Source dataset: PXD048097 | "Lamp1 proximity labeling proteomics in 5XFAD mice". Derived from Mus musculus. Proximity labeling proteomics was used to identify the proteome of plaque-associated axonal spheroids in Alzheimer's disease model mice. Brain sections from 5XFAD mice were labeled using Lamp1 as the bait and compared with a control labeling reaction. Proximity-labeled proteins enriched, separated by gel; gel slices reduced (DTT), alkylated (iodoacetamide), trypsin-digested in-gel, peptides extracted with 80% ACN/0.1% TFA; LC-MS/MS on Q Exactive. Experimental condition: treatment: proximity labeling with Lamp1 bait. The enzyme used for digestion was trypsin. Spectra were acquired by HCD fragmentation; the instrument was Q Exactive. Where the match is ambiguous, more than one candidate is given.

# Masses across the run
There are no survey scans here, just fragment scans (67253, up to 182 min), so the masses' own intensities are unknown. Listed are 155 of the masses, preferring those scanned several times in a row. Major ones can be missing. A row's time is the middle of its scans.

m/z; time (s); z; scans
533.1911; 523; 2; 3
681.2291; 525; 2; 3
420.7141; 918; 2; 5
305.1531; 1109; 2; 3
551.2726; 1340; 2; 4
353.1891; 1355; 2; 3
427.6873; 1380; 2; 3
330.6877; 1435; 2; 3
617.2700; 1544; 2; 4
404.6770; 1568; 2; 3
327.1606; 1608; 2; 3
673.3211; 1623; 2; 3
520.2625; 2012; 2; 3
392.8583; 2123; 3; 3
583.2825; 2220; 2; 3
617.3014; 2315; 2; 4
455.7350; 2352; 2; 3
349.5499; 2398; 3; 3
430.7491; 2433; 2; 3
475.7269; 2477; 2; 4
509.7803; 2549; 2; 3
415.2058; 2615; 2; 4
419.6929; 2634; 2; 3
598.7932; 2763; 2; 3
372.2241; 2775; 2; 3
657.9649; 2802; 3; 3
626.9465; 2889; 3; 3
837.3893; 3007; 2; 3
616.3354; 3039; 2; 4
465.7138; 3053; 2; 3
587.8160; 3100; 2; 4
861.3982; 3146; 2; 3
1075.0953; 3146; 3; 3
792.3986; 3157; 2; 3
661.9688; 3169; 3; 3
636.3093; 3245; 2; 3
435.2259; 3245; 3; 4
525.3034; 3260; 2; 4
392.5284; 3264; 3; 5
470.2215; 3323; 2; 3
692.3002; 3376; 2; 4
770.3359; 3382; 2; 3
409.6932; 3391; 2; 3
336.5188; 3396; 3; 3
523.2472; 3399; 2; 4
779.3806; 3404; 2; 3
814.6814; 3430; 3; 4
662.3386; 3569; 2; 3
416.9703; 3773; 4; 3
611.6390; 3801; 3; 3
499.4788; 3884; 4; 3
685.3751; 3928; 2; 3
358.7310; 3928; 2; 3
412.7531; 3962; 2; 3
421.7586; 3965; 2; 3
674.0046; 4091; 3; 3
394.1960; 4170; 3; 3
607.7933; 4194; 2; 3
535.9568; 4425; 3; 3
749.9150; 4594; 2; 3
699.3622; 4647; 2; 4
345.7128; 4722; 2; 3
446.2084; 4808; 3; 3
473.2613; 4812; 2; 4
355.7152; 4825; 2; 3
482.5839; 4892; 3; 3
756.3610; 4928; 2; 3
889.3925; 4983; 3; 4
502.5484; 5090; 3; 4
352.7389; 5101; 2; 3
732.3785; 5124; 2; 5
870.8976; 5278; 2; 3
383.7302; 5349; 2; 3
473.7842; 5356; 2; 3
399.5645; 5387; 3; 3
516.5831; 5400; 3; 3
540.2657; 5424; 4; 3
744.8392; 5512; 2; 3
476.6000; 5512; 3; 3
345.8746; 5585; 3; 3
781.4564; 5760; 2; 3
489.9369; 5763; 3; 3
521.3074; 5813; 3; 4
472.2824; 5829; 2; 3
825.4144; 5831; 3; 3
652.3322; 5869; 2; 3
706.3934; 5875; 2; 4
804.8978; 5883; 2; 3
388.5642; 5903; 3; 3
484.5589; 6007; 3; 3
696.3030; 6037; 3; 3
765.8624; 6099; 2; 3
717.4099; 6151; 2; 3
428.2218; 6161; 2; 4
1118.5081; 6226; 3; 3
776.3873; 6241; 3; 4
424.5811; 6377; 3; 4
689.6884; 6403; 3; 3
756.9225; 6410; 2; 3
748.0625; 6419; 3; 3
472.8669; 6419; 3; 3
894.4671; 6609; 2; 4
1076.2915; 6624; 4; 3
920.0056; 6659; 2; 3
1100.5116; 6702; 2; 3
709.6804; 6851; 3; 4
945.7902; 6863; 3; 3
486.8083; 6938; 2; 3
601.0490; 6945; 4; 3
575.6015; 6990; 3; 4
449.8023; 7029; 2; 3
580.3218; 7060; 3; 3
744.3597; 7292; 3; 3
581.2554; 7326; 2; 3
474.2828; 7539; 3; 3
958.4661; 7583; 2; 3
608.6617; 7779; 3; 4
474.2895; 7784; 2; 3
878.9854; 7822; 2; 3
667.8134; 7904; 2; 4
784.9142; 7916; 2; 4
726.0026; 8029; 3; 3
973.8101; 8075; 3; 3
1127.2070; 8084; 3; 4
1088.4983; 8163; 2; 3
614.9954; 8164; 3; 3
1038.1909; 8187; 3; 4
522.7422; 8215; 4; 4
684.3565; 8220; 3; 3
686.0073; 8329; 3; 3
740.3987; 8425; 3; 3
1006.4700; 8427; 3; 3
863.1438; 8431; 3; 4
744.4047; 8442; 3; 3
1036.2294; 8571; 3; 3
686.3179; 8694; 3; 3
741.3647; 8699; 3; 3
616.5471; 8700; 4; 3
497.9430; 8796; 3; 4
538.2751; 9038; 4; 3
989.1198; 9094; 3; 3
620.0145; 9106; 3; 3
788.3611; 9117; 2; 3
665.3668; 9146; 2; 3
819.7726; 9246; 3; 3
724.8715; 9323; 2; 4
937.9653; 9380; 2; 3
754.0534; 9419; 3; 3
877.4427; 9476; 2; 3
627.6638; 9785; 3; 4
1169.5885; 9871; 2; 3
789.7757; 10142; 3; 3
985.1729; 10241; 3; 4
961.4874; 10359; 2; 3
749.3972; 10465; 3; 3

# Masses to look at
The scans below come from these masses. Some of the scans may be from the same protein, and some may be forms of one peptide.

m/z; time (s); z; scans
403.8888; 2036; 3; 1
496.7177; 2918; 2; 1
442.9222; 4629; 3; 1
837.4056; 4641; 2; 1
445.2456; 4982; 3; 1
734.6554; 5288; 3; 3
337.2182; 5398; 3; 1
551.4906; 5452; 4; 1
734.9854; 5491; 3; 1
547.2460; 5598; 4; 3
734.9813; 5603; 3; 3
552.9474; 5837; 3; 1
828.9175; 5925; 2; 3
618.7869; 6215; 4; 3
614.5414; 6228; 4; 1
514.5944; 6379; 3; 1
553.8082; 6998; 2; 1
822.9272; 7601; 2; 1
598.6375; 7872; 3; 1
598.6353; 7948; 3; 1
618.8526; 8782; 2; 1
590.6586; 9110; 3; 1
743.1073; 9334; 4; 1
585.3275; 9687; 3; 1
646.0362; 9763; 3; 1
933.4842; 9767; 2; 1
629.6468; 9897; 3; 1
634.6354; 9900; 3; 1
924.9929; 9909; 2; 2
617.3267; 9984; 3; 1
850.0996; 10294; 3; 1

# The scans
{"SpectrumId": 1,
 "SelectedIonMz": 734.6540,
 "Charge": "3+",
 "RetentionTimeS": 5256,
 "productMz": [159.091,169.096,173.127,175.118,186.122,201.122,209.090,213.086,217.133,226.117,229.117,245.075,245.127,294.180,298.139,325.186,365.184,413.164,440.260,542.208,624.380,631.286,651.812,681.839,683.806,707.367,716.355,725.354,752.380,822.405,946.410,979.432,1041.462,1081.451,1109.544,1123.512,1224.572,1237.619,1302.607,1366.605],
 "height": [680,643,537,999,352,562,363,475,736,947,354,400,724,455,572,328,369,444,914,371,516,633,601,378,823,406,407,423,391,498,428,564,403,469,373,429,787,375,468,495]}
Match: FPAEDEFPDLSSHNNHM[+15.9949]AK (prob. 60%)
From: Creatine kinase B-type (Ckb, Q04447), if the peptide is right
Assignments: y3 = 365.18; y9 = 1041.46; y12 = 1366.61; y12++ = 683.81; y17++ = 979.43; b2 = 245.13; y2-NH3 = 201.12; y12-CH4SO = 1302.61; y12-CH4SO++ = 651.81; a2 = 217.13; internal-PAE = 298.14; internal-PAED = 413.16; internal-PAEDE = 542.21

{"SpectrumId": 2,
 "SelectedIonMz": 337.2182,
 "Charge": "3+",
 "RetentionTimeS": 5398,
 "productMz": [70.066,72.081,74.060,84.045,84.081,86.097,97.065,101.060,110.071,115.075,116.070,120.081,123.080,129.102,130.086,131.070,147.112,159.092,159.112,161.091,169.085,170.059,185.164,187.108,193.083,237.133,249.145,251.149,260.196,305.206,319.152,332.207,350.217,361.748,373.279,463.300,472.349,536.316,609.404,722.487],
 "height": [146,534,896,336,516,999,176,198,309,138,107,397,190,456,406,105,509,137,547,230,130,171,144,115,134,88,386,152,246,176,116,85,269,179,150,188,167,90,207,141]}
Match: TSVLHVLIK (prob. 99%)
From: Pyruvate dehydrogenase phosphatase regulatory subunit, mitochondrial (Pdpr, Q7TSQ8)
Assignments: y1 = 147.11; y1++ = 74.06; y2 = 260.20; y3 = 373.28; y4 = 472.35; y5 = 609.40; y5++ = 305.21; y6 = 722.49; y6++ = 361.75; y1-H2O = 129.10; y1-NH3 = 130.09; a2 = 161.09; internal-SV-CO = 159.11; internal-SV = 187.11; internal-HV = 237.13; internal-LH = 251.15; internal-VLH = 350.22; internal-LHVL = 463.30; imm(V) = 72.08; imm(K-NH3) = 84.08; imm(L/I) = 86.10; imm(H) = 110.07

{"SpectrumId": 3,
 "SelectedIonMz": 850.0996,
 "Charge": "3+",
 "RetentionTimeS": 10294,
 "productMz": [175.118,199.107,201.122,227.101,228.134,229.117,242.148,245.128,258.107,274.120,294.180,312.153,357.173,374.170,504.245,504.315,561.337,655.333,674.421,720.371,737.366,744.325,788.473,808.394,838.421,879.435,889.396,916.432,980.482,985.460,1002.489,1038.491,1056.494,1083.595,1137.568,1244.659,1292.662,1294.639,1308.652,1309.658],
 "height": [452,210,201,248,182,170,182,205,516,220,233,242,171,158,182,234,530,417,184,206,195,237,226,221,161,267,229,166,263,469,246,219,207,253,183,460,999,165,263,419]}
Match: [-17.0265]-QDIFQEQLAAIPEFM[+15.9949]NLGPLFK (prob. 90%)
From: Coatomer subunit gamma-2 (Copg2, Q9QXK3)
Assignments: y2 = 294.18; y4 = 504.32; y5 = 561.34; y6 = 674.42; y11 = 1308.65; b8 = 985.46; b9 = 1056.49; y11-CH4SO = 1244.66; b9-H2O = 1038.49; a3 = 312.15; internal-PEF = 374.17; internal-DIFQ = 504.25; y11 iso1 = 1309.66

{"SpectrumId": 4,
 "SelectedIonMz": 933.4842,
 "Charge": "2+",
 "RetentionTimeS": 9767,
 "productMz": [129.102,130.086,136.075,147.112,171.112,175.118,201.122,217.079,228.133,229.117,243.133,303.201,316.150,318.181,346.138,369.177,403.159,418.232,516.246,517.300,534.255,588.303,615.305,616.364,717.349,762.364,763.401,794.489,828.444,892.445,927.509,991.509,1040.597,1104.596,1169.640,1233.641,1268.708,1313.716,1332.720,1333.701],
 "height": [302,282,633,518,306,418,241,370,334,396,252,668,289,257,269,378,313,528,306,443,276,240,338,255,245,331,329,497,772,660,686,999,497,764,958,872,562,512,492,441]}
Match: LGFSEVELVQ[+0.9840]M[+15.9949]VVDGVK (prob. 99%)
From: Creatine kinase B-type (Ckb, Q04447)
Assignments: y1 = 147.11; y3 = 303.20; y4 = 418.23; y5 = 517.30; y6 = 616.36; y7 = 763.40; y8 = 892.45; y9 = 991.51; y10 = 1104.60; y11 = 1233.64; y12 = 1332.72; b2 = 171.11; b3 = 318.18; b5 = 534.26; b7 = 762.36; y1-H2O = 129.10; y1-NH3 = 130.09; y8-CH4SO = 828.44; y9-CH4SO = 927.51; y10-CH4SO = 1040.60; y11-CH4SO = 1169.64; y12-CH4SO = 1268.71; b5-H2O = 516.25; b6-H2O = 615.31; internal-EV-CO = 201.12; internal-SE = 217.08; internal-EV = 229.12; internal-EL = 243.13; internal-SEV = 316.15

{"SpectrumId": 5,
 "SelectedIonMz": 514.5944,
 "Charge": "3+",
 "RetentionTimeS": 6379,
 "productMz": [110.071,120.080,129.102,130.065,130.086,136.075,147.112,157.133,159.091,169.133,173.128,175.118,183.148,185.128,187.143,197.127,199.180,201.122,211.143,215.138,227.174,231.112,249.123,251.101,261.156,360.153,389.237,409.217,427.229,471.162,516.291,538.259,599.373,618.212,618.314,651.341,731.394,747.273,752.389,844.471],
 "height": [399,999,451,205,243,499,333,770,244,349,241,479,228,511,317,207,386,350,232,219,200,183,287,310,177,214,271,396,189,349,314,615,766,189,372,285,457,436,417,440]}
Match: M[+15.9949]HDAFEPVPILEK (prob. 90%)
From: Vam6/Vps39-like protein (Vps39, Q8R5L3)
Assignments: y1 = 147.11; y3 = 389.24; y5 = 599.37; b4 = 471.16; b6 = 747.27; y1-H2O = 129.10; y1-NH3 = 130.09; imm(H) = 110.07; imm(F) = 120.08
Probably mixed in: EFTLEFSR, charge 2, m/z 514.76; its peaks: y1 = 175.12; y3 = 409.22; y4 = 538.26; y5 = 651.34; y6 = 752.39

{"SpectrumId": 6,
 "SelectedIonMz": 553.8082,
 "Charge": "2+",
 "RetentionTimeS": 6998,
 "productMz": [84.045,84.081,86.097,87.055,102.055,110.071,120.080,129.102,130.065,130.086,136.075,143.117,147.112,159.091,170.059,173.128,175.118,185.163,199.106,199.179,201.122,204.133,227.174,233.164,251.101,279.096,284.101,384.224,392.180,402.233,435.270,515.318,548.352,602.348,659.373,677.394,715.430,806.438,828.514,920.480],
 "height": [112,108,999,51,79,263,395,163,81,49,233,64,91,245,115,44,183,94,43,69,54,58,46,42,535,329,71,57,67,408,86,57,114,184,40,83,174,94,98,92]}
Match: DYLLSLPTGK (prob. 99%)
From: Vam6/Vps39-like protein (Vps39, Q8R5L3)
Assignments: y1 = 147.11; y2 = 204.13; y4 = 402.23; y5 = 515.32; y6 = 602.35; y7 = 715.43; y8 = 828.51; b2 = 279.10; b3 = 392.18; y1-H2O = 129.10; y1-NH3 = 130.09; y4-H2O = 384.22; a2 = 251.10; internal-LS-CO = 173.13; internal-PT = 199.11; internal-LL-CO = 199.18; internal-LS = 201.12; internal-LL = 227.17; imm(K-NH3) = 84.08; imm(L/I) = 86.10; imm(Y) = 136.08

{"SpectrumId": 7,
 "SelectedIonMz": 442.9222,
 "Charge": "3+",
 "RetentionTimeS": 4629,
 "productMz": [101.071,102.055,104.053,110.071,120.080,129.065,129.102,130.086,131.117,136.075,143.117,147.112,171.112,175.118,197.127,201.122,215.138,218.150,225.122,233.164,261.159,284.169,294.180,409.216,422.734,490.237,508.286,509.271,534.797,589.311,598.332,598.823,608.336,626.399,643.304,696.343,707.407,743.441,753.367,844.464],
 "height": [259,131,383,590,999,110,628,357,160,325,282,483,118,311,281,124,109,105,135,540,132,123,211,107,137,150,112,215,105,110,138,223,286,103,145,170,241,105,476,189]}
Match: IQQIHVVSQFK (prob. 99%)
From: Vam6/Vps39-like protein (Vps39, Q8R5L3)
Assignments: y1 = 147.11; y2 = 294.18; y4 = 509.27; y5 = 608.34; y6 = 707.41; y7 = 844.46; y7++ = 422.73; y1-H2O = 129.10; y1-NH3 = 130.09; y9-NH3++ = 534.80; y10-H2O++ = 598.33; y10-NH3++ = 598.82; b2-NH3 = 225.12; b9-H2O++ = 508.29; imm(Q) = 101.07; imm(H) = 110.07; imm(F) = 120.08

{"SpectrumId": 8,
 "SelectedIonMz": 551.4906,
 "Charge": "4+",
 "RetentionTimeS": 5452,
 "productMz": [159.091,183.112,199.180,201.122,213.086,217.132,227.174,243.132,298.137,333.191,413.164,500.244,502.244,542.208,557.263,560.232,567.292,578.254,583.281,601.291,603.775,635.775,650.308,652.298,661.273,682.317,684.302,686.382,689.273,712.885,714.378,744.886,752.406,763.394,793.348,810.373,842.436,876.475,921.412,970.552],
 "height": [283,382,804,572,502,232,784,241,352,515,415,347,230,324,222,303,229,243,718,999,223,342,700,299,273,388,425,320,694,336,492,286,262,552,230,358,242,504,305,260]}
Match: FPAEDEFPDLSSHNN[+0.9840]HM[+15.9949]AK (prob. 50%); alternatively FPAEDEFPDLSSHN[+0.9840]NHM[+15.9949]AK (prob. 30%)
Same sequence; the site is what is uncertain.
From: Creatine kinase B-type (Ckb, Q04447)
Assignments (first sequence): y4 = 502.24; y10++ = 578.25; y11++ = 635.78; y12++ = 684.30; b5 = 560.23; b6 = 689.27; y2-NH3 = 201.12; y11-CH4SO++ = 603.78; y12-CH4SO++ = 652.30; a2 = 217.13

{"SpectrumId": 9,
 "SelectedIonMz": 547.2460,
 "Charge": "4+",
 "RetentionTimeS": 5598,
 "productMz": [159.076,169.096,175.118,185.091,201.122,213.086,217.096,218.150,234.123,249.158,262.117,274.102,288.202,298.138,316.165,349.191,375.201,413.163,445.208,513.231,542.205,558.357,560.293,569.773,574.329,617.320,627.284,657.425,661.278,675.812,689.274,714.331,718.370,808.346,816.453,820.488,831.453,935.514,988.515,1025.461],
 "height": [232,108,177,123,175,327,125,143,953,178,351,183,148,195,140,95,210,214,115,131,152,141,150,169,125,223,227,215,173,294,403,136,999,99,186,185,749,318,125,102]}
Match: FPAEDEFPDLSSHNNHMAK (prob. 99%)
From: Creatine kinase B-type (Ckb, Q04447)
Assignments: y2 = 218.15; y3 = 349.19; y6 = 714.33; y9 = 1025.46; y9++ = 513.23; y10++ = 569.77; y11++ = 627.28; y12++ = 675.81; b3 = 316.17; b4 = 445.21; b6 = 689.27; y2-NH3 = 201.12; a6 = 661.28; internal-PAE = 298.14; internal-PAED = 413.16; internal-PAEDE = 542.21

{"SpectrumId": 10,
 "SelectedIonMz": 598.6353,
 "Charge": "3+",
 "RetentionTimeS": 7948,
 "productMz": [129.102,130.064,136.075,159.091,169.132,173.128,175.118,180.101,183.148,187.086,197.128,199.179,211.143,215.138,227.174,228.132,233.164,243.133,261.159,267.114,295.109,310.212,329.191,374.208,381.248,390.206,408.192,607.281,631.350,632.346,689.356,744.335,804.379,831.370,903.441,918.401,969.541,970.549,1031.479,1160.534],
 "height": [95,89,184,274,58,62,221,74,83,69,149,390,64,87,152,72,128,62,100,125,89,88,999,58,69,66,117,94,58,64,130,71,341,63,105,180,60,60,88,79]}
Match: LLM[+15.9949]FLEISSHYDPGR (prob. 99%)
From: Vam6/Vps39-like protein (Vps39, Q8R5L3)
Assignments: y1 = 175.12; y3 = 329.19; y5 = 607.28; y6 = 744.34; y7 = 831.37; y8 = 918.40; y9 = 1031.48; y10 = 1160.53; b2 = 227.17; b3 = 374.21; b3-CH4SO = 310.21; a2 = 199.18; internal-LE-CO = 215.14; internal-FL-CO = 233.16; internal-LE = 243.13; internal-FL = 261.16; internal-M[+15.9949]F-CO = 267.11; internal-M[+15.9949]F = 295.11; internal-LM[+15.9949]F = 408.19; imm(Y) = 136.08

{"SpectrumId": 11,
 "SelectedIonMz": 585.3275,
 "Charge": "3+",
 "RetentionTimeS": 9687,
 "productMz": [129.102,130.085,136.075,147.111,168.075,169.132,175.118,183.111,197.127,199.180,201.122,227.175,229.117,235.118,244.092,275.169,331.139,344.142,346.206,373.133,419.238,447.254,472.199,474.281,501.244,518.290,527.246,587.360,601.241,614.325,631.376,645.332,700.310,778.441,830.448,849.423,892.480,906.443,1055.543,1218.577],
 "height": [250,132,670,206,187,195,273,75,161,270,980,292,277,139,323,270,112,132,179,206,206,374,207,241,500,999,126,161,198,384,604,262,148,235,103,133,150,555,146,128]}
Match: LLIPVAEGMNEIWLR (prob. 90%)
From: Fermitin family homolog 2 (Fermt2, Q8CIB5)
Assignments: y1 = 175.12; y3 = 474.28; y4 = 587.36; y6 = 830.45; b2 = 227.18; y8-NH3++ = 501.24; a2 = 199.18

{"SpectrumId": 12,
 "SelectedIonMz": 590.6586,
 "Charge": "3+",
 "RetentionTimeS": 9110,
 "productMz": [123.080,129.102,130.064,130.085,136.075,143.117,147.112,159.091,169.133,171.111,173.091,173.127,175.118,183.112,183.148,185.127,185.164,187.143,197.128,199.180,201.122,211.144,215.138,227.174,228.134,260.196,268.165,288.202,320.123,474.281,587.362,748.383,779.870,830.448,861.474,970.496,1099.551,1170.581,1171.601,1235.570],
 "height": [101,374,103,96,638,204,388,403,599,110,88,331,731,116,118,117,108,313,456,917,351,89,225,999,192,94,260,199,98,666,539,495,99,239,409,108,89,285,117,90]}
Against scan 11, the neutral mass is about 15.99 Da heavier. The peaks in common include scan 11's b2, y1, y3, y4 and y6.
Match: LLIPVAEGM[+15.9949]NEIWLR (prob. 90%)
From: Fermitin family homolog 2 (Fermt2, Q8CIB5)
Assignments: y1 = 175.12; y2 = 288.20; y3 = 474.28; y4 = 587.36; y6 = 830.45; b2 = 227.17; y9-CH4SO = 1099.55; y10-CH4SO = 1170.58; a2 = 199.18; internal-PVA = 268.17; imm(W) = 159.09

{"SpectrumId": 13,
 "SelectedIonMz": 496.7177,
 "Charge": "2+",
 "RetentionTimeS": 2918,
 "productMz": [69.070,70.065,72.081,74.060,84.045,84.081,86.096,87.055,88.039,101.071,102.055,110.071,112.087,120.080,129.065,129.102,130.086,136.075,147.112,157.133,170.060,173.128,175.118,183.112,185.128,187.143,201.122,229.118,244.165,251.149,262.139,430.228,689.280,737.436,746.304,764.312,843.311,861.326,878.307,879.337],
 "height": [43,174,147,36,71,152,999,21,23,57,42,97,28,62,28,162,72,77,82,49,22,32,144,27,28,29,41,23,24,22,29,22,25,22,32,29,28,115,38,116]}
Match: no reliable match

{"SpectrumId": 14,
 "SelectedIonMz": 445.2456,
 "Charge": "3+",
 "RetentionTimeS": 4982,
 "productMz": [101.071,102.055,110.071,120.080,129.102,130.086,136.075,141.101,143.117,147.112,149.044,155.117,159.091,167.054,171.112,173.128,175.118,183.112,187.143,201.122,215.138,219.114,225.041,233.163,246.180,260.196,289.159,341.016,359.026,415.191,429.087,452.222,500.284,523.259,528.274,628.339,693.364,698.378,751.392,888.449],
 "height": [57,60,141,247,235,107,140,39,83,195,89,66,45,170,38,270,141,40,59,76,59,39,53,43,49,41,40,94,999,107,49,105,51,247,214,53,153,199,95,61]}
Match: REELIGIAYNR (prob. 99%)
From: Fermitin family homolog 2 (Fermt2, Q8CIB5)
Assignments: y1 = 175.12; y2 = 289.16; y3 = 452.22; y4 = 523.26; y6 = 693.36; b3 = 415.19; b4 = 528.27; b6 = 698.38; a4 = 500.28; imm(E) = 102.06; imm(Y) = 136.08

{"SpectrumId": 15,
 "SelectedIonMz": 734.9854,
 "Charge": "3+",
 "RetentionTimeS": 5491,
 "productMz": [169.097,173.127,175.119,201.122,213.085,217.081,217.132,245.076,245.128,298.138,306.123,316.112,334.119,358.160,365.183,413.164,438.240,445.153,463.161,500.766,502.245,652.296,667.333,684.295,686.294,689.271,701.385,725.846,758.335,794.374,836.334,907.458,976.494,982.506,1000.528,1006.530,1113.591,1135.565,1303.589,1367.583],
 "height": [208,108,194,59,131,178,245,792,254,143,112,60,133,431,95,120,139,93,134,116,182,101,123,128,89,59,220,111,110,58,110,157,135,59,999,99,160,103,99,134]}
Match: FPAEDEFPDLSSHNN[+0.9840]HM[+15.9949]AK (prob. 55%); alternatively FPAEDEFPDLSSHN[+0.9840]NHM[+15.9949]AK (prob. 25%)
Same sequence; the site is what is uncertain.
From: Creatine kinase B-type (Ckb, Q04447), if the peptide is right
Assignments (first sequence): y3 = 365.18; y4 = 502.25; y12 = 1367.58; y12++ = 684.30; b2 = 245.13; b6 = 689.27; b7 = 836.33; y2-NH3 = 201.12; y4-CH4SO = 438.24; y12-CH4SO = 1303.59; y12-CH4SO++ = 652.30; a2 = 217.13

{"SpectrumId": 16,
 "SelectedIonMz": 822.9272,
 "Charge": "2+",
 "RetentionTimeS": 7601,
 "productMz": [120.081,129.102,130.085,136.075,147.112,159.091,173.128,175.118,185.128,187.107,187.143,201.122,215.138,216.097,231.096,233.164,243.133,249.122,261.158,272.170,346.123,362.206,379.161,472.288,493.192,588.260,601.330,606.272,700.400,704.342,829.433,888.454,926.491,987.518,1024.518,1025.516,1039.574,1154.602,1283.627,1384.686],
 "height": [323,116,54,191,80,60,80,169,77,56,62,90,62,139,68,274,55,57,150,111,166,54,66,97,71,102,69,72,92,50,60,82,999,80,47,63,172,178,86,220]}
Match: IFTEDLPEVESLPR (prob. 99%)
From: Vam6/Vps39-like protein (Vps39, Q8R5L3)
Assignments: y1 = 175.12; y2 = 272.17; y4 = 472.29; y5 = 601.33; y6 = 700.40; y7 = 829.43; y8 = 926.49; y9 = 1039.57; y10 = 1154.60; y11 = 1283.63; y12 = 1384.69; b2 = 261.16; b3 = 362.21; b5 = 606.27; b5-H2O = 588.26; a2 = 233.16; internal-SL-CO = 173.13; internal-SL = 201.12; internal-TE = 231.10; internal-FT = 249.12; internal-TED = 346.12; internal-FTED = 493.19; imm(F) = 120.08

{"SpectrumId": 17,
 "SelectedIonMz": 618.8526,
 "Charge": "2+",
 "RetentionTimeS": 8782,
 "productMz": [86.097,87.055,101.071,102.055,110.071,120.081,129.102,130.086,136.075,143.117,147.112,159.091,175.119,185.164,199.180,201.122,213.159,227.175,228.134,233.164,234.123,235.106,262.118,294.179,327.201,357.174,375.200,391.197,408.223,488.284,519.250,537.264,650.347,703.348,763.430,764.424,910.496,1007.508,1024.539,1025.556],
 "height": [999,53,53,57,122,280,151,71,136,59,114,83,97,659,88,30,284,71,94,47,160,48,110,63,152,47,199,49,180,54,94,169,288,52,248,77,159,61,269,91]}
Match: VLNFLIENFK (prob. 99%)
From: Vam6/Vps39-like protein (Vps39, Q8R5L3)
Assignments: y1 = 147.11; y2 = 294.18; y3 = 408.22; y4 = 537.26; y5 = 650.35; y6 = 763.43; y7 = 910.50; y8 = 1024.54; b2 = 213.16; b3 = 327.20; y1-H2O = 129.10; y1-NH3 = 130.09; y3-NH3 = 391.20; y4-H2O = 519.25; y8-NH3 = 1007.51; a2 = 185.16; internal-LI-CO = 199.18; internal-LI = 227.18; internal-LN = 228.13; internal-NF-CO = 234.12; internal-NF = 262.12; internal-IEN = 357.17; internal-LNF = 375.20; internal-LNFL = 488.28; imm(L/I) = 86.10; imm(N) = 87.06; imm(E) = 102.06; imm(F) = 120.08

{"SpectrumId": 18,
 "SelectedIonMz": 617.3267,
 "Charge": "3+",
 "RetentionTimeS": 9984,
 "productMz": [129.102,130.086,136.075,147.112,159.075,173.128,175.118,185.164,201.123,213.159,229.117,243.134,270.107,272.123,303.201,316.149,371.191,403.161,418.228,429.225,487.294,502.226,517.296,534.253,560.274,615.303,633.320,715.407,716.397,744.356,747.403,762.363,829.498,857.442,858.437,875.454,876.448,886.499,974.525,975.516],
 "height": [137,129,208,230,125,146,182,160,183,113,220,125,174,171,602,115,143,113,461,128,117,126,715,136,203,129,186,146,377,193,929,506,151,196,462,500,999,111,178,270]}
Against scan 4, the neutral mass is about 16.00 Da lighter. Recurring here: scan 4's b5, b7, y1, y3, y4 and y5. Shifted by that mass: scan 4's y7 to 747.40, y8 to 876.45, y9 to 975.52.
Match: LGFSEVELVQ[+0.9840]MVVDGVK (prob. 95%)
From: Creatine kinase B-type (Ckb, Q04447)
Assignments: y1 = 147.11; y3 = 303.20; y4 = 418.23; y5 = 517.30; y7 = 747.40; y8 = 876.45; y9 = 975.52; b5 = 534.25; b6 = 633.32; b7 = 762.36; b8 = 875.45; y1-H2O = 129.10; y1-NH3 = 130.09; y8-H2O = 858.44; b7-H2O = 744.36; b8-H2O = 857.44; internal-LV-CO = 185.16; internal-EV-CO = 201.12; internal-LV = 213.16; internal-EV = 229.12; internal-EL = 243.13; internal-VDG = 272.12; internal-SEV = 316.15; internal-VVDG = 371.19

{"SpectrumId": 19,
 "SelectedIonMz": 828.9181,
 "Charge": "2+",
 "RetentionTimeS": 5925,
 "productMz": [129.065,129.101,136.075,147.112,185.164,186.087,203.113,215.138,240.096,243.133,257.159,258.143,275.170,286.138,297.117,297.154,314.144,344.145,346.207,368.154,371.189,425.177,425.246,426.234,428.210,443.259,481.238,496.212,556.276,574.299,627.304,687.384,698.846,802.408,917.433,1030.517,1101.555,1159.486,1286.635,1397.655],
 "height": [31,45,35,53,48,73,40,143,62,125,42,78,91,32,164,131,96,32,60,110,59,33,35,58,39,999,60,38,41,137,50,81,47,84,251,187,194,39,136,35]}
Match: LEQGQAIDDLMPAQK (prob. 99%)
From: Creatine kinase B-type (Ckb, Q04447)
Assignments: y1 = 147.11; y2 = 275.17; y3 = 346.21; y4 = 443.26; y5 = 574.30; y6 = 687.38; y7 = 802.41; y8 = 917.43; y9 = 1030.52; y10 = 1101.56; y12 = 1286.64; b2 = 243.13; b3 = 371.19; b4 = 428.21; b6 = 627.30; y1-H2O = 129.10; y2-H2O = 257.16; y2-NH3 = 258.14; y4-H2O = 425.25; y4-NH3 = 426.23; y13-NH3 = 1397.66; y13-H2O++ = 698.85; a2 = 215.14; internal-QG = 186.09; internal-PAQ = 297.15; internal-QGQ = 314.14; internal-IDD = 344.15

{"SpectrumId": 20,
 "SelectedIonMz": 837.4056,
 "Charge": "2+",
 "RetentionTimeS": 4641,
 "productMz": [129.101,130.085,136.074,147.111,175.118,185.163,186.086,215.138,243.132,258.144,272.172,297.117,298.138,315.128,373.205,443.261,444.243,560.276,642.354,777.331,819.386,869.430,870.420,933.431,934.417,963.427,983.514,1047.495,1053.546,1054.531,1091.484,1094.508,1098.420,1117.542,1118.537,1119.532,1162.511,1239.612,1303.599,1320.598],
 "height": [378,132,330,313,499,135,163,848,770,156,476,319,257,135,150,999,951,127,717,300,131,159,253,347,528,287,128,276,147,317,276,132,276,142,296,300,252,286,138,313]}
Compared with scan 19, the neutral mass is about 16.98 Da heavier. The peaks in common include scan 19's b2 and y1. Shifted by that mass: scan 19's y7 to 819.39, y8 to 934.42, y9 to 1047.50, y10 to 1118.54, y12 to 1303.60.
Match: LEQGQAIDDLM[+15.9949]PAQ[+0.9840]K (prob. 95%)
From: Creatine kinase B-type (Ckb, Q04447)
Assignments: y1 = 147.11; y4 = 444.24; y7 = 819.39; y8 = 934.42; y9 = 1047.50; y10 = 1118.54; y12 = 1303.60; b2 = 243.13; y1-H2O = 129.10; y1-NH3 = 130.09; y2-H2O = 258.14; y8-CH4SO = 870.42; y10-CH4SO = 1054.53; y12-CH4SO = 1239.61; a2 = 215.14; internal-EQG-H2O = 297.12; internal-PAQ[+0.9840] = 298.14; internal-EQG = 315.13; y10 iso1 = 1119.53

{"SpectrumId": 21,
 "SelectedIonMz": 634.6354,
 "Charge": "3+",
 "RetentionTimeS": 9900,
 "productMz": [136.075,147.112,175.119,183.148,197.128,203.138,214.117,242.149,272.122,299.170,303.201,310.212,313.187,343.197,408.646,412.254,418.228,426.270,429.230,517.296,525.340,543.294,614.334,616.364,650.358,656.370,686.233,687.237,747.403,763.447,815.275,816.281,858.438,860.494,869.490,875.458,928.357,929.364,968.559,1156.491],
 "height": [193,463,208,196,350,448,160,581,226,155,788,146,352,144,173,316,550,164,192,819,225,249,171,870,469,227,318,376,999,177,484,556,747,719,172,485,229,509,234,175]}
Relative to scan 18, the neutral mass is about 51.93 Da heavier. Shared peaks include that scan's y1, y3, y4, y5 and y7.
Match: LGFSEVELVQMVVDGVK + an iron(III) ion in place of three protons (+52.911 Da) (site open) (prob. 90%)
From: Creatine kinase B-type (Ckb, Q04447)
Assignments: y1 = 147.11; y3 = 303.20; y4 = 418.23; y5 = 517.30; y6 = 616.36; y7 = 747.40; y8 = 875.46; b6 = 686.23; b7 = 815.28; b8 = 928.36; y8-NH3 = 858.44; y8-H2O++ = 429.23; internal-VDG = 272.12

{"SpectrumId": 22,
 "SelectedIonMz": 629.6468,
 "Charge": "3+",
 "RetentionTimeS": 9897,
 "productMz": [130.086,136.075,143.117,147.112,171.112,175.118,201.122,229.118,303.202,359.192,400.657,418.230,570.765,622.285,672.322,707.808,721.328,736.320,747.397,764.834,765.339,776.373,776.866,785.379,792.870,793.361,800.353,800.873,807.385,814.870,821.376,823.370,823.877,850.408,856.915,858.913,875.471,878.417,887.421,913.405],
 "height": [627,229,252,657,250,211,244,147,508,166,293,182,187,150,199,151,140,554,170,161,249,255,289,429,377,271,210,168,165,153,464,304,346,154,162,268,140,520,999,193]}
Compared with scan 21, this peptide measures about 14.97 Da lighter. Recurring here: that scan's y1, y3, y4, y7 and y8. Shifted by that mass: scan 21's b8 to 913.41.
Match: LGFSEVELVQMVVDGVK plus a calcium ion in place of two protons (+37.947 Da), site not determined (prob. 90%)
From: Creatine kinase B-type (Ckb, Q04447)
Assignments: y1 = 147.11; y3 = 303.20; y4 = 418.23; y7 = 747.40; y8 = 875.47; y14++ = 785.38; y15++ = 858.91; y16++ = 887.42; b2 = 171.11; b8 = 913.41; y1-NH3 = 130.09; y14-H2O++ = 776.37; y14-NH3++ = 776.87; y15-NH3++ = 850.41; y16-H2O++ = 878.42; a2 = 143.12; internal-VE-CO = 201.12; internal-VE = 229.12

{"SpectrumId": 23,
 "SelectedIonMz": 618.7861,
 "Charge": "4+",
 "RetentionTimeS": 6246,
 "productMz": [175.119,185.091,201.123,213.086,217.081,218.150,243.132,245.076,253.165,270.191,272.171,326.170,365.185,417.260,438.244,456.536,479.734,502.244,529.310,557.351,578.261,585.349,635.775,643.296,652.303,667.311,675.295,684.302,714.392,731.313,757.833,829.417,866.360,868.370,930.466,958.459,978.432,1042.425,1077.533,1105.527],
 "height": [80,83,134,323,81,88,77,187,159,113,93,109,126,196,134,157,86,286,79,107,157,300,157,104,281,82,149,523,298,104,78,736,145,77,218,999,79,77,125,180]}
Match: LRFPAEDEFPDLSSHNN[+0.9840]HM[+15.9949]AK (prob. 65%); alternatively LRFPAEDEFPDLSSHN[+0.9840]NHM[+15.9949]AK (prob. 35%)
Same sequence; the site is what is uncertain.
From: Creatine kinase B-type (Ckb, Q04447)
Assignments (first sequence): y2 = 218.15; y3 = 365.19; y4 = 502.24; y6 = 731.31; y7 = 868.37; y9 = 1042.43; y10++ = 578.26; y11++ = 635.78; y12++ = 684.30; y12+++ = 456.54; y13++ = 757.83; b2 = 270.19; b3 = 417.26; b5 = 585.35; b6 = 714.39; b7 = 829.42; b8 = 958.46; b8++ = 479.73; b9 = 1105.53; y2-NH3 = 201.12; y4-CH4SO = 438.24; y6-CH4SO = 667.31; y9-CH4SO = 978.43; y12-CH4SO++ = 652.30; y12-H2O++ = 675.30; b2-NH3 = 253.17; a5 = 557.35; a8 = 930.47; a9 = 1077.53; internal-PD-CO = 185.09; internal-PD = 213.09; internal-ED-CO = 217.08; internal-ED = 245.08; internal-PDL = 326.17

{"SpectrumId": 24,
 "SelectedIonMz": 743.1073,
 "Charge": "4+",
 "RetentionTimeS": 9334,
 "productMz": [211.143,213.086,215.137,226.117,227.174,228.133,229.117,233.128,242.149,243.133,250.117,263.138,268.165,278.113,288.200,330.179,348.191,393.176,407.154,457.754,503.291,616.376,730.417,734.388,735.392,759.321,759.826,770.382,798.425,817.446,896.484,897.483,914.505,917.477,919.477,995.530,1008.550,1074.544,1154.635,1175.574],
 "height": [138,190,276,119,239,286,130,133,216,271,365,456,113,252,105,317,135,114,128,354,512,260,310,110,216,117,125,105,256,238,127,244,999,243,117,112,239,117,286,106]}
Match: NYEFM[+15.9949]WNPHLGYILTC[+57.0215]PSNLGTGLR (prob. 90%)
From: Creatine kinase B-type (Ckb, Q04447)
Assignments: y2 = 288.20; y5 = 503.29; y6 = 616.38; y7 = 730.42; y8 = 817.45; y9 = 914.51; y9++ = 457.75; y10 = 1074.54; y11 = 1175.57; b2 = 278.11; b3 = 407.15; y9-H2O = 896.48; y9-NH3 = 897.48; a2 = 250.12; internal-LT = 215.14; internal-IL = 227.17; internal-NL = 228.13

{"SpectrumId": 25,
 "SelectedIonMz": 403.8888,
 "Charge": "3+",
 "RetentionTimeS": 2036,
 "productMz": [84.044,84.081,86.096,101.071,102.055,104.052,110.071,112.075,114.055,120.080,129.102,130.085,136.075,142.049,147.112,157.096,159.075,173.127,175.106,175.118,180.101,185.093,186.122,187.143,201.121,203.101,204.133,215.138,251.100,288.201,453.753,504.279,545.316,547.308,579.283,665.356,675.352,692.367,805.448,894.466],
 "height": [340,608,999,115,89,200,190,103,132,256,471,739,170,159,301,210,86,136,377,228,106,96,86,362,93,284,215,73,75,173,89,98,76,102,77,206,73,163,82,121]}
Match: TTLIVKDC[+47.9847]IR (prob. 35%); alternatively SSKFRHVYGK selected as M+1 (prob. 15%)
More than one peptide fits the precursor and some of the fragments.
From: Titin (Ttn, A2ASS6), if the peptide is right
Assignments (first sequence): y1 = 175.12; y2 = 288.20; y7 = 894.47; y8++ = 504.28; b2 = 203.10; b2-H2O = 185.09; a2 = 175.11; imm(K-NH3) = 84.08; imm(L/I) = 86.10

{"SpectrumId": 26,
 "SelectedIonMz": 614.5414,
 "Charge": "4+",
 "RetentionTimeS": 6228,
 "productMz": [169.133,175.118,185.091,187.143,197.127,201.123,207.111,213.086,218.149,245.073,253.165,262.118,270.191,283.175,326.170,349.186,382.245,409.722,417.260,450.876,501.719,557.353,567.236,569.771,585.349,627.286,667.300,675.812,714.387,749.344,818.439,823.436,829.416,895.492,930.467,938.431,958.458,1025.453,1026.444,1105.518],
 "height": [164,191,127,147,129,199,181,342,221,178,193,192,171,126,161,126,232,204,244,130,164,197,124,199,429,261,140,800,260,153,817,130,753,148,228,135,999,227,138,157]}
Against scan 9, the neutral mass is about 269.18 Da heavier. Shared peaks include that scan's y2, y3, y9, y10++, y11++ and y12++. Shifted by that mass: that scan's b3 to 585.35 (b5 here), b4 to 714.39 (b6 here), b6 to 958.46 (b8 here).
Match: LRFPAEDEFPDLSSHNNHMAK (prob. 99%)
From: Creatine kinase B-type (Ckb, Q04447)
Assignments: y2 = 218.15; y3 = 349.19; y8 = 938.43; y9 = 1025.45; y10++ = 569.77; y11++ = 627.29; y12++ = 675.81; y12+++ = 450.88; y13++ = 749.34; b2 = 270.19; b3 = 417.26; b5 = 585.35; b6 = 714.39; b7 = 829.42; b8 = 958.46; b9 = 1105.52; y2-NH3 = 201.12; y12-NH3++ = 667.30; b2-NH3 = 253.17; a5 = 557.35; a8 = 930.47; internal-PD-CO = 185.09; internal-PD = 213.09; internal-PDL = 326.17

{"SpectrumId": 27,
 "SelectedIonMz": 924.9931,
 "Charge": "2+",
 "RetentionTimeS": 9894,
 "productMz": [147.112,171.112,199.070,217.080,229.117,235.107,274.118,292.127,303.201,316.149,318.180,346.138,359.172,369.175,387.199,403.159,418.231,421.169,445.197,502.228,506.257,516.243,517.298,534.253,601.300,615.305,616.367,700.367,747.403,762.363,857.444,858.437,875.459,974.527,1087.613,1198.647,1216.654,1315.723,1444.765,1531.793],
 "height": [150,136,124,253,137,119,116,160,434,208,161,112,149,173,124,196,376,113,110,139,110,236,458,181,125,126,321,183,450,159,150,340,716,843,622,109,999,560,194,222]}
Compared with scan 18, this peptide measures about 0.99 Da lighter. Recurring here: that scan's b5, b7, y1, y3, y4, y5 and y7.
Match: LGFSEVELVQMVVDGVK (prob. 99%)
From: Creatine kinase B-type (Ckb, Q04447)
Assignments: y1 = 147.11; y3 = 303.20; y4 = 418.23; y5 = 517.30; y6 = 616.37; y7 = 747.40; y10 = 1087.61; y11 = 1216.65; y12 = 1315.72; y13 = 1444.77; y14 = 1531.79; b2 = 171.11; b3 = 318.18; b5 = 534.25; b7 = 762.36; y8-NH3 = 858.44; y11-H2O = 1198.65; b4-H2O = 387.20; b5-H2O = 516.24; b6-H2O = 615.31; b8-H2O = 857.44; a5 = 506.26; internal-SE-H2O = 199.07; internal-SE = 217.08; internal-EV = 229.12; internal-FS = 235.11; internal-GFS-H2O = 274.12; internal-GFS = 292.13; internal-SEV = 316.15; internal-VQM = 359.17; internal-GFSE = 421.17

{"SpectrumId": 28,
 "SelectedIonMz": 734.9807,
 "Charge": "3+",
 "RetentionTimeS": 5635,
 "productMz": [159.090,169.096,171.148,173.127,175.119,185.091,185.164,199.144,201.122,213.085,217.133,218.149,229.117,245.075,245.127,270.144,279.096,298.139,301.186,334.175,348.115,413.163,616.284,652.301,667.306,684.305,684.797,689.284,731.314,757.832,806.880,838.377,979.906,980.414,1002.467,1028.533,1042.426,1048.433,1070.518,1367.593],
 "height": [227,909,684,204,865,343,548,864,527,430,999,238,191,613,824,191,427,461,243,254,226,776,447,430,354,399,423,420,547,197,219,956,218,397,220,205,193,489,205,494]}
Relative to scan 9, this peptide measures about 16.97 Da heavier. Shared peaks include that scan's b6 and y2. Moved by the same mass, divided by the ion's charge: that scan's y9 to 1042.43, y12++ to 684.31.
Match: FPAEDEFPDLSSHN[+0.9840]NHM[+15.9949]AK (prob. 70%); alternatively FPAEDEFPDLSSHNN[+0.9840]HM[+15.9949]AK (prob. 10%)
Same sequence; the site is what is uncertain.
From: Creatine kinase B-type (Ckb, Q04447)
Assignments (first sequence): y2 = 218.15; y5 = 616.28; y6 = 731.31; y9 = 1042.43; y12 = 1367.59; y12++ = 684.31; y13++ = 757.83; y17++ = 979.91; b2 = 245.13; b6 = 689.28; b9 = 1048.43; y2-NH3 = 201.12; y3-CH4SO = 301.19; y12-CH4SO++ = 652.30; a2 = 217.13; internal-PAE = 298.14; internal-PAED = 413.16; y17++ iso1 = 980.41

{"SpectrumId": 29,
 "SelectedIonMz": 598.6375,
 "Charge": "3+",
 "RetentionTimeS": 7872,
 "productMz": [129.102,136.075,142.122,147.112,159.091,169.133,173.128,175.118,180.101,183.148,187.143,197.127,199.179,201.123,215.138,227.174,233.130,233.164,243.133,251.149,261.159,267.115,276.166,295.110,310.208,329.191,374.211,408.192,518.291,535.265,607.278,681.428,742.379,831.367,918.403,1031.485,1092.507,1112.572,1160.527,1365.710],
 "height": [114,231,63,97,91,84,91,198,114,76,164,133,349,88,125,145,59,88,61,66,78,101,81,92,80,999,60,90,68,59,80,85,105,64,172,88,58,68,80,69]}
Same precursor as scan 10. The peaks in common include that scan's b3, y1, y3, y5, y7, y8, y9 and y10.
Match: LLM[+15.9949]FLEISSHYDPGR (prob. 99%)
From: Vam6/Vps39-like protein (Vps39, Q8R5L3)
Assignments: y1 = 175.12; y3 = 329.19; y5 = 607.28; y7 = 831.37; y8 = 918.40; y9 = 1031.49; y10 = 1160.53; b2 = 227.17; b3 = 374.21; b3-CH4SO = 310.21; a2 = 199.18; internal-IS-CO = 173.13; internal-IS = 201.12; internal-LE-CO = 215.14; internal-FL-CO = 233.16; internal-LE = 243.13; internal-FL = 261.16; internal-M[+15.9949]F-CO = 267.12; internal-M[+15.9949]F = 295.11; internal-LM[+15.9949]F = 408.19; imm(Y) = 136.08

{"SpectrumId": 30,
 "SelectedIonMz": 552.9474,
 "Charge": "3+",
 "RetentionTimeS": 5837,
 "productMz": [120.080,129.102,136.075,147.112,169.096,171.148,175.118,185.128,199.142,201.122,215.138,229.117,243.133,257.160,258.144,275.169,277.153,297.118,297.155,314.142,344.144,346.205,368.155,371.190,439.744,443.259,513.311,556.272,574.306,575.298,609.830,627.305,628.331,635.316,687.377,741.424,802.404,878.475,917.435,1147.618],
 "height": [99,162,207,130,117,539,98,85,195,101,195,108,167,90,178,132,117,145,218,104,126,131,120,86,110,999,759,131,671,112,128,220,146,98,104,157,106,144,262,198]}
Same neutral mass as scan 19, at another charge. Recurring here: scan 19's y1, y2, y3, y4, y5, y6, y7 and y8.
Match: LEQGQAIDDLMPAQK (prob. 99%)
From: Creatine kinase B-type (Ckb, Q04447)
Assignments: y1 = 147.11; y2 = 275.17; y3 = 346.21; y4 = 443.26; y5 = 574.31; y6 = 687.38; y7 = 802.40; y8 = 917.44; b2 = 243.13; b3 = 371.19; b5 = 556.27; b6 = 627.31; y1-H2O = 129.10; y2-H2O = 257.16; y2-NH3 = 258.14; y12-NH3++ = 635.32; a2 = 215.14; internal-PA = 169.10; internal-AI = 185.13; internal-ID-CO = 201.12; internal-ID = 229.12; internal-PAQ = 297.16; internal-QGQ = 314.14; internal-IDD = 344.14
Probably mixed in: VVEIAPATHLDPQLR, charge 3, m/z 553.65; its peaks: y1 = 175.12; b2 = 199.14; y4 = 513.31; y6 = 741.42; y7 = 878.48; y10 = 1147.62

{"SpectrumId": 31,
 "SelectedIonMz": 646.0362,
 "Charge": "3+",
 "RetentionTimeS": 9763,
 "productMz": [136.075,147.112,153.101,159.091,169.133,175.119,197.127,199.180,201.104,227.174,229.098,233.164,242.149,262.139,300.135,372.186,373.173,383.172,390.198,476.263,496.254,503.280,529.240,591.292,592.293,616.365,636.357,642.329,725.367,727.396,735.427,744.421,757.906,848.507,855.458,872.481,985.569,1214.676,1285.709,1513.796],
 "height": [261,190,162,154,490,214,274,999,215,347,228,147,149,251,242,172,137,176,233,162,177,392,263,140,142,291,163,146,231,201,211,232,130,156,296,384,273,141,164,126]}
Match: LIPVPMATQIQQLLQDK (prob. 99%)
From: Vam6/Vps39-like protein (Vps39, Q8R5L3)
Assignments: y1 = 147.11; y2 = 262.14; y3 = 390.20; y4 = 503.28; y5 = 616.37; y6 = 744.42; y7 = 872.48; y8 = 985.57; y10 = 1214.68; y11 = 1285.71; y13 = 1513.80; y15++ = 855.46; b2 = 227.17; y3-H2O = 372.19; y3-NH3 = 373.17; y6-NH3 = 727.40; a2 = 199.18; internal-PV-CO = 169.13; internal-PV = 197.13; internal-PM-CO = 201.10; internal-PM = 229.10; internal-QI = 242.15; internal-PMA = 300.14; internal-PVPMA = 496.25; internal-PMATQ = 529.24; internal-PMATQI = 642.33

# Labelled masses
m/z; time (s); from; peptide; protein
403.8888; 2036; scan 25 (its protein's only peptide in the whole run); TTLIVKDC[+47.9847]IR (only a guess); Ttn, if the peptide is right (rests on one peptide)
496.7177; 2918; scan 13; not assigned; -
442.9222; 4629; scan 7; IQQIHVVSQFK; Vps39
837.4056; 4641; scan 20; LEQGQAIDDLM[+15.9949]PAQ[+0.9840]K; Ckb
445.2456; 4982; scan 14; REELIGIAYNR; Fermt2
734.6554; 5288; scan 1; FPAEDEFPDLSSHNNHM[+15.9949]AK (uncertain); Ckb, if the peptide is right
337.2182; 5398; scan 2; TSVLHVLIK; Pdpr
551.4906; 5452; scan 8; FPAEDEFPDLSSHNN[+0.9840]HM[+15.9949]AK (site uncertain); Ckb
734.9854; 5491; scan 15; FPAEDEFPDLSSHNN[+0.9840]HM[+15.9949]AK (uncertain); Ckb, if the peptide is right
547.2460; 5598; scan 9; FPAEDEFPDLSSHNNHMAK; Ckb
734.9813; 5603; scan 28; FPAEDEFPDLSSHN[+0.9840]NHM[+15.9949]AK (site uncertain); Ckb
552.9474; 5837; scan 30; LEQGQAIDDLMPAQK; Ckb
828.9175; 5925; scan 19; LEQGQAIDDLMPAQK; Ckb
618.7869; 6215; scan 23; LRFPAEDEFPDLSSHNN[+0.9840]HM[+15.9949]AK (site uncertain); Ckb
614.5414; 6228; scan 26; LRFPAEDEFPDLSSHNNHMAK; Ckb
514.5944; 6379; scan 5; M[+15.9949]HDAFEPVPILEK; Vps39
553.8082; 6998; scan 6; DYLLSLPTGK; Vps39
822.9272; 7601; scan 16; IFTEDLPEVESLPR; Vps39
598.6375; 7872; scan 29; LLM[+15.9949]FLEISSHYDPGR; Vps39
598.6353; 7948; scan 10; LLM[+15.9949]FLEISSHYDPGR; Vps39
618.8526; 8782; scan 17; VLNFLIENFK; Vps39
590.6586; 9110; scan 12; LLIPVAEGM[+15.9949]NEIWLR; Fermt2
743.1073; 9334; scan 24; NYEFM[+15.9949]WNPHLGYILTC[+57.0215]PSNLGTGLR; Ckb
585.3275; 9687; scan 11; LLIPVAEGMNEIWLR; Fermt2
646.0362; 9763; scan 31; LIPVPMATQIQQLLQDK; Vps39
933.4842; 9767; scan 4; LGFSEVELVQ[+0.9840]M[+15.9949]VVDGVK; Ckb
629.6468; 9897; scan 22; LGFSEVELVQMVVDGVK + a calcium ion in place of two protons (+37.947 Da) (site open); Ckb
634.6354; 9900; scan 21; LGFSEVELVQMVVDGVK plus an iron(III) ion in place of three protons (+52.911 Da), site not determined; Ckb
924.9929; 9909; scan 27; LGFSEVELVQMVVDGVK; Ckb
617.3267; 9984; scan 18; LGFSEVELVQ[+0.9840]MVVDGVK; Ckb
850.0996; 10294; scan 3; [-17.0265]-QDIFQEQLAAIPEFM[+15.9949]NLGPLFK; Copg2

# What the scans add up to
- Scans 4, 8, 9, 18, 19, 20, 21, 22, 23, 24, 26, 27, 28 and 30: 5 peptides of Creatine kinase B-type (Ckb, Q04447). These scans cover residues 12-32, 268-292, 342-358 and 367-381 of its 381 residues. Scans 1 and 15 may belong here too.
- Scans 5, 6, 7, 10, 16, 17, 29 and 31: 7 peptides of Vam6/Vps39-like protein (Vps39, Q8R5L3). These scans cover residues 1-13, 77-87, 306-322, 572-585, 588-597, 636-645 and 664-678 of its 886 residues.
- Scans 11, 12 and 14: 2 peptides of Fermitin family homolog 2 (Fermt2, Q8CIB5). These scans cover residues 443-457 and 582-592 of its 680 residues.